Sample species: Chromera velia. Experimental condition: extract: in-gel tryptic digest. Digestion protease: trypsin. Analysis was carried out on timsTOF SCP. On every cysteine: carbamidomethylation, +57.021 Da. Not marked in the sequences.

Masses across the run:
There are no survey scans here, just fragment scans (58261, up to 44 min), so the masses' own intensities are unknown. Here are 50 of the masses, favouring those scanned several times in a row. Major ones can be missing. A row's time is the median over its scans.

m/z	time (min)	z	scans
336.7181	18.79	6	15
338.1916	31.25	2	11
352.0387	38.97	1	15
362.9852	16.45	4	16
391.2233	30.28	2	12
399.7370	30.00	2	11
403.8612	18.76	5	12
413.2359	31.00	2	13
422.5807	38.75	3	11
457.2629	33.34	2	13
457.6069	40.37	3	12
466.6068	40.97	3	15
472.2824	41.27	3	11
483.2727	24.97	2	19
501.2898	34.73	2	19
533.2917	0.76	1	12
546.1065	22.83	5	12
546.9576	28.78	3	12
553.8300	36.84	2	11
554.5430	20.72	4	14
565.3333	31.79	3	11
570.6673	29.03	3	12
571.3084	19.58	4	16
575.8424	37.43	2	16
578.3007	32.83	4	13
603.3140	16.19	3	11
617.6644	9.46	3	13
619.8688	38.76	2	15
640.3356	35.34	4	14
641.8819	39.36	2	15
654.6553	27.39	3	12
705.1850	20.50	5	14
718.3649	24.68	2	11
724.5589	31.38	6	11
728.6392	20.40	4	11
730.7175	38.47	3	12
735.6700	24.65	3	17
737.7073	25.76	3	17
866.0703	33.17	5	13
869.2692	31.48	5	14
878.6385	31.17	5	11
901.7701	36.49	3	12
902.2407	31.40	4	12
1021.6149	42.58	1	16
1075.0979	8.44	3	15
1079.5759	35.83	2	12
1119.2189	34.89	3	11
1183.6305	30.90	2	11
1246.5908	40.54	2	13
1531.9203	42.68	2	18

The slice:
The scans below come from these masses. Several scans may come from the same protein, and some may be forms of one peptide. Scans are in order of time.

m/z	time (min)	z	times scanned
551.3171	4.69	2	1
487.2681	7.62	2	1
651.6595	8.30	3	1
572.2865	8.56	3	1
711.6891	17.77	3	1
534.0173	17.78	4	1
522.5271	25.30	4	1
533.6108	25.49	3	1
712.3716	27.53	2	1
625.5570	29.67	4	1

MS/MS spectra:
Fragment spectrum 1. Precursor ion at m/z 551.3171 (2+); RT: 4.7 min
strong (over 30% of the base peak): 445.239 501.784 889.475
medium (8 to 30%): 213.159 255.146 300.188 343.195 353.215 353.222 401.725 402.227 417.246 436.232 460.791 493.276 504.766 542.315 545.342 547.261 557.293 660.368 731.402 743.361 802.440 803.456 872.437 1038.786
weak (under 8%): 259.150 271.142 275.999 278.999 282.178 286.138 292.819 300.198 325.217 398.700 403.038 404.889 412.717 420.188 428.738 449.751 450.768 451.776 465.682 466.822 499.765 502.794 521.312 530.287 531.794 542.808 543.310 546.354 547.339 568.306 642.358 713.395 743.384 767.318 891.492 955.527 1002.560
Peak annotations:
mz,ion
417.246,y4
545.342,y5 +K
660.368,y6 +D
731.402,y7 +A
802.440,y8 +A
401.725,y8 2+
889.475,y9 +S
445.239,y9 2+
1002.560,y10 +L
501.784,y10 2+
213.159,b2 +VL
300.188,b3 +S
557.293,b6 +AAD
343.195,b7 2+ +K
955.527,b10 +GNV
642.358,y6-H2O
713.395,y7-H2O
872.437,y9-NH3
436.232,y9-H2O 2+
493.276,y10-NH3 2+
282.178,b3-H2O
353.215,b4-H2O
542.315,parent-H2O 2+
542.808,parent-NH3 2+
271.142,int GNV
543.310,parent-NH3 2+ isotope
Assignment: VLSAADKGNVK
Match probability: 99%
Runners-up: n/a
From: Hemoglobin subunit alpha (HBA, P01966, Bos taurus) (or a close relative), a common contaminant

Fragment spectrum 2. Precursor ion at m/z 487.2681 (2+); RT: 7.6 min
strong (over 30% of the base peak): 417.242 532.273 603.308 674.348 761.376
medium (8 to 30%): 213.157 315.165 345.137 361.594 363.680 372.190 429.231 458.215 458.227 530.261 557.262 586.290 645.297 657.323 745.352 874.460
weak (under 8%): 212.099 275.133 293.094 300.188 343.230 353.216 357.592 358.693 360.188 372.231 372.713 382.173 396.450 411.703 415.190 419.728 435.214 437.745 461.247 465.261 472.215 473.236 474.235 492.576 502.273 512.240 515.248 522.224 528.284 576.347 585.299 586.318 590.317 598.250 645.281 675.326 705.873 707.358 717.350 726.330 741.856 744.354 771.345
Relative to scan 1, this peptide measures about 128.10 Da lighter. The peaks in common include scan 1's b2 and b3. Shifted by that mass: scan 1's y5 to 417.242 (y4 here), y6 to 532.273 (y5 here), y7 to 603.308 (y6 here), y8 to 674.348 (y7 here), y9 to 761.376 (y8 here).
Peak annotations:
mz,ion
417.242,y4
532.273,y5 +D
603.308,y6 +A
674.348,y7 +A
761.376,y8 +S
874.460,y9 +L
213.157,b2 +VL
300.188,b3 +S
515.248,y5-NH3
585.299,y6-H2O
586.290,y6-NH3
657.323,y7-NH3
744.354,y8-NH3
372.190,y8-H2O 2+
353.216,b4-H2O
419.728,b9-H2O 2+
315.165,int ADK
345.137,int SAAD
415.190,int DKGN
Assignment: VLSAADKGNV
Match probability: 99%
Runners-up: n/a
From: Hemoglobin subunit alpha (HBA, P01966, Bos taurus) (or a close relative), a common contaminant

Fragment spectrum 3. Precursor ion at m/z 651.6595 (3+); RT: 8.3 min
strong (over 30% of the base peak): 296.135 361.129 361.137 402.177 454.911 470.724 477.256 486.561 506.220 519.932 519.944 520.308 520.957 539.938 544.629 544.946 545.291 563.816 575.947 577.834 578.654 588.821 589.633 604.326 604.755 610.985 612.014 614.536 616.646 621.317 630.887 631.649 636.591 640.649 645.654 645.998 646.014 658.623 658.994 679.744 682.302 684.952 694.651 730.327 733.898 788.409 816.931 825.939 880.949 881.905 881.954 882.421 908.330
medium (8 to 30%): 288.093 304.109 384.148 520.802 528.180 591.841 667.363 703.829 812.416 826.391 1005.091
Peak annotations:
mz,ion
506.220,y5
520.308,b9 2+
563.816,b10 2+ +S
788.409,b14 2+
816.931,b15 2+ +G
880.949,b16 2+ +Q
304.109,y3-NH3
361.137,y4-NH3
645.654,parent-H2O 3+
Assignment: RPILKEQSSSSFSQGQSS
Match probability: 75%
Runners-up: n/a

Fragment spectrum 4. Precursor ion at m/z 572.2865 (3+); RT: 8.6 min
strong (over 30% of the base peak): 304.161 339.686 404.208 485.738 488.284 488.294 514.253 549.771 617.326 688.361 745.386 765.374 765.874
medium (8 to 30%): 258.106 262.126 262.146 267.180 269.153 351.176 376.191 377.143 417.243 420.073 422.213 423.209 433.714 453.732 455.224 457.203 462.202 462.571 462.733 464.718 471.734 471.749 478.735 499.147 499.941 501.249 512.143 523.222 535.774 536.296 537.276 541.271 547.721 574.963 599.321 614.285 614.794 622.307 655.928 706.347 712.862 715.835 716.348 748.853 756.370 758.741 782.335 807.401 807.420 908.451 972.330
Peak annotations:
mz,ion
304.161,y2 +ER
417.243,y3 +L
488.284,y4 +A
617.326,y5 +E
688.361,y6 +A
745.386,y7 +G
908.451,y8 +Y
715.835,y14 2+
765.374,y15 2+ +V
536.296,b6
339.686,b8 2+ +AA
807.420,b9 +E
404.208,b9 2+
485.738,b10 2+ +Y
514.253,b11 2+ +G
549.771,b12 2+ +A
614.285,b13 2+ +E
706.347,b15 2+ +AL
599.321,y5-H2O
756.370,y15-H2O 2+
267.180,b3-H2O
351.176,int VGGH
765.874,y15 2+ isotope
Assignment: GKVGGHAAEYGAEALER
Match probability: 99%
Runners-up: n/a
From: Hemoglobin subunit alpha (HBA, P01966, Bos taurus) (or a close relative), a common contaminant

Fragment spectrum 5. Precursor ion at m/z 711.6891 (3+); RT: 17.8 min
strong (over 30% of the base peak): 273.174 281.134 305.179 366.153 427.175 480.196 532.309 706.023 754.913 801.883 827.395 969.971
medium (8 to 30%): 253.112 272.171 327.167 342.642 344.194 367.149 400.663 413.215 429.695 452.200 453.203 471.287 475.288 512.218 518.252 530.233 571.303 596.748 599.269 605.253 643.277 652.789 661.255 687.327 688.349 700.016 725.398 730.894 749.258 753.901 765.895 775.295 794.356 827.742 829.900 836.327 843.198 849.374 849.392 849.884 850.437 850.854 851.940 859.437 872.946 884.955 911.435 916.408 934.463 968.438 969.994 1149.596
Peak annotations:
mz,ion
305.179,y3 +GTK
475.288,y5 +LG
532.309,y6 +G
725.398,y16 2+
753.901,y17 2+ +G
969.994,y23 2+
366.153,b5
480.196,b7 +GG
342.642,b9 2+ +FG
530.233,b14 2+
829.900,b20 2+
344.194,y4-H2O
643.277,b16-NH3 2+
934.463,b23-H2O 2+
452.200,a7
706.023,parent-NH3 3+
Assignment: HGGGGGGFGGGGFGSRSLVGLGGTK
Match probability: 90%
Runners-up: n/a

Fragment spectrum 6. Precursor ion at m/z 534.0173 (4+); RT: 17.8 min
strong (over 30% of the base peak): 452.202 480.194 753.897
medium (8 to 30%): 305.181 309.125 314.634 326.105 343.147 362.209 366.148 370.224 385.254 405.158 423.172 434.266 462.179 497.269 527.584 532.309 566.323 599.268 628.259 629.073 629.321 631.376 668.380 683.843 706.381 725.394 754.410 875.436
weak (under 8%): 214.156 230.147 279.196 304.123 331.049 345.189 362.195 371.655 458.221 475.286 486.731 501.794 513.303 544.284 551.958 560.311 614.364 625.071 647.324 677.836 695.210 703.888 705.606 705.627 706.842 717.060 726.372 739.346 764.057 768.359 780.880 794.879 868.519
The same neutral mass as scan 5, in a different charge state and at about the same time. Shared peaks include that scan's b5, b7, y3, y5, y6, y16 2+ and y17 2+.
Peak annotations:
mz,ion
305.181,y3 +GTK
362.209,y4 +G
475.286,y5 +L
532.309,y6 +G
631.376,y7 +V
566.323,y12 2+
668.380,y14 2+ +GF
725.394,y16 2+ +GG
753.897,y17 2+ +G
551.958,y18 3+ +F
309.125,b4
366.148,b5 +G
423.172,b6 +G
480.194,b7 +G
230.147,y2-H2O
405.158,b6-H2O
462.179,b7-H2O
452.202,a7
Assignment: HGGGGGGFGGGGFGSRSLVGLGGTK
Match probability: 99%
Runners-up: n/a

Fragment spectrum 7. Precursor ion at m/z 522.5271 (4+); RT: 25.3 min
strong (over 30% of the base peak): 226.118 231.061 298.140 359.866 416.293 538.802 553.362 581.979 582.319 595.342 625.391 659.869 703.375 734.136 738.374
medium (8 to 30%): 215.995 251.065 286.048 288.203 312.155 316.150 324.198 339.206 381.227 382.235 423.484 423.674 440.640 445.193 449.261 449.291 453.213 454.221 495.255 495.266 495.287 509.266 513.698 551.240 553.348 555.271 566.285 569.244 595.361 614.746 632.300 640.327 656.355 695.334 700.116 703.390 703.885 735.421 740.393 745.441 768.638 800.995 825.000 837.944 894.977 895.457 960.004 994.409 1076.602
Peak annotations:
mz,ion
288.203,y2 +LR
416.293,y3 +K
553.362,y4 +H
381.227,y6 2+ +HA
495.287,y8 2+ +DL
1076.602,y9 +S
538.802,y9 2+
595.342,y10 2+ +L
659.869,y11 2+ +E
703.375,y12 2+ +S
581.979,y16 3+
231.061,b2 +DD
551.240,b6-H2O
316.150,a3
226.118,int PGA
339.206,int LPGA
445.193,int ELSD
453.213,int SDLH
582.319,y16 3+ isotope
Assignment: DDLPGALSELSDLHAHKLR
Match probability: 99%
Runners-up: n/a
From: Hemoglobin subunit alpha (HBA, P01966, Bos taurus) (or a close relative), a common contaminant

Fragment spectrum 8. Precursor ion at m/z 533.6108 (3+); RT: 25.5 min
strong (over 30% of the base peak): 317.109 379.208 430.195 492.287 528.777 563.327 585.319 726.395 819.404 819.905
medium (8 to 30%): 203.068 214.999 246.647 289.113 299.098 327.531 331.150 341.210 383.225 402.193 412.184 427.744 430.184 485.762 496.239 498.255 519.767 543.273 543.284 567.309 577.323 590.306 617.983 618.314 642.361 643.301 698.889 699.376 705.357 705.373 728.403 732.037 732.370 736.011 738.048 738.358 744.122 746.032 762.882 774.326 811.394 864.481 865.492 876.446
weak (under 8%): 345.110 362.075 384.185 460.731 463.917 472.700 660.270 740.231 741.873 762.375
Peak annotations:
mz,ion
379.208,y3 +GFR
492.287,y4 +L
246.647,y4 2+
563.327,y5 +A
726.395,y6 +Y
427.744,y7 2+ +K
528.777,y9 2+ +SD
585.319,y10 2+ +I
698.889,y12 2+ +NL
203.068,b2 +DS
317.109,b3 +N
430.195,b4 +L
543.273,b5 +I
519.767,y9-H2O 2+
299.098,b3-H2O
412.184,b4-H2O
289.113,a3
Assignment: DSNLISDKYALGFR
Match probability: 99%
Runners-up: n/a
From: photosystem I (psaA, D9IXI2, Chromera velia)

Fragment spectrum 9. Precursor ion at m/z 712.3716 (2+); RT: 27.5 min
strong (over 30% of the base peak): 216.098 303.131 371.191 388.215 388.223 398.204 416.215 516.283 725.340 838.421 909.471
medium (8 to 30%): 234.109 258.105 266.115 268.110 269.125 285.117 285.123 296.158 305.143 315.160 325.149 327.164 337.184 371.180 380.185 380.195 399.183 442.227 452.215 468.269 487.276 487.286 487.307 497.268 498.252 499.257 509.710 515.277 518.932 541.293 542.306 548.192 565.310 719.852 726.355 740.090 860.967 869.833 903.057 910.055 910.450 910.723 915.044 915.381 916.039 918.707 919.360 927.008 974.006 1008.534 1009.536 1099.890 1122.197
Peak annotations:
mz,ion
565.310,y4
725.340,y5 +C
838.421,y6 +L
909.471,y7 +A
1008.534,y8 +V
216.098,b2 +TN
303.131,b3 +S
416.215,b4 +L
515.277,b5 +V
285.117,b3-H2O
398.204,b4-H2O
399.183,b4-NH3
497.268,b5-H2O
498.252,b5-NH3
487.286,a5
1009.536,y8 isotope
Assignment: TNSLVALCLNYR
Match probability: 99%
Runners-up: n/a
From: photosystem I (psaA, D9IXI2, Chromera velia)

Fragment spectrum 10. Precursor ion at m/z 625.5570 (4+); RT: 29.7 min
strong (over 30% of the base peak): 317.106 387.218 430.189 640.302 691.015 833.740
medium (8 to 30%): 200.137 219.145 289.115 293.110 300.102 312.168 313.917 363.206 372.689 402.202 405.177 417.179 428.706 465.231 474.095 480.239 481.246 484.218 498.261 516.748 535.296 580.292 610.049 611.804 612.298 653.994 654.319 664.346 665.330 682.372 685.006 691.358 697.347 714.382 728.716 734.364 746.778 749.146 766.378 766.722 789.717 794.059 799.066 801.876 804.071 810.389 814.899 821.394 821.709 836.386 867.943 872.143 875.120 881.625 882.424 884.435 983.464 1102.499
Peak annotations:
mz,ion
640.302,y11 2+
766.378,y20 3+
317.106,b3 +DSN
430.189,b4 +L
312.168,y3-NH3
612.298,b6-H2O
428.706,b8-NH3 2+
289.115,a3
Assignment: DSNLISDKYALGFRFPCD(+14.02)GPGR
Match probability: 20%
Runners-up: DSNLISDKYALGFR(+14.02)FPCDGPGR 15%
From: photosystem I (psaA, D9IXI2, Chromera velia), if the peptide is right

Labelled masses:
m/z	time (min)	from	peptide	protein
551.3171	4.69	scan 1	VLSAADKGNVK	HBA of Bos taurus (or a close relative), a contaminant
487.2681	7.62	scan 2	VLSAADKGNV	HBA of Bos taurus (or a close relative), a contaminant
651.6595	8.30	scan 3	RPILKEQSSSSFSQGQSS (uncertain)	-
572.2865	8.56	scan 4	GKVGGHAAEYGAEALER	HBA of Bos taurus (or a close relative), a contaminant
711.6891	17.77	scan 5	HGGGGGGFGGGGFGSRSLVGLGGTK	-
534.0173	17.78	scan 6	HGGGGGGFGGGGFGSRSLVGLGGTK	-
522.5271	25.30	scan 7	DDLPGALSELSDLHAHKLR	HBA of Bos taurus (or a close relative), a contaminant
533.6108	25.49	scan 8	DSNLISDKYALGFR	psaA
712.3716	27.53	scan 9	TNSLVALCLNYR	psaA
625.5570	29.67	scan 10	DSNLISDKYALGFRFPCD(+14.02)GPGR (only a guess)	psaA, if the peptide is right

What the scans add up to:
- Scans 1, 2, 4 and 7: 4 peptides of Hemoglobin subunit alpha (HBA, P01966, Bos taurus), a common contaminant. These scans cover residues 2-12, 16-32 and 75-93 of its 142 residues.
- Scans 8 and 9: 2 peptides of photosystem I (psaA, D9IXI2, Chromera velia). These scans cover residues 77-88 and 203-216 of its 395 residues. Scan 10 may belong here too.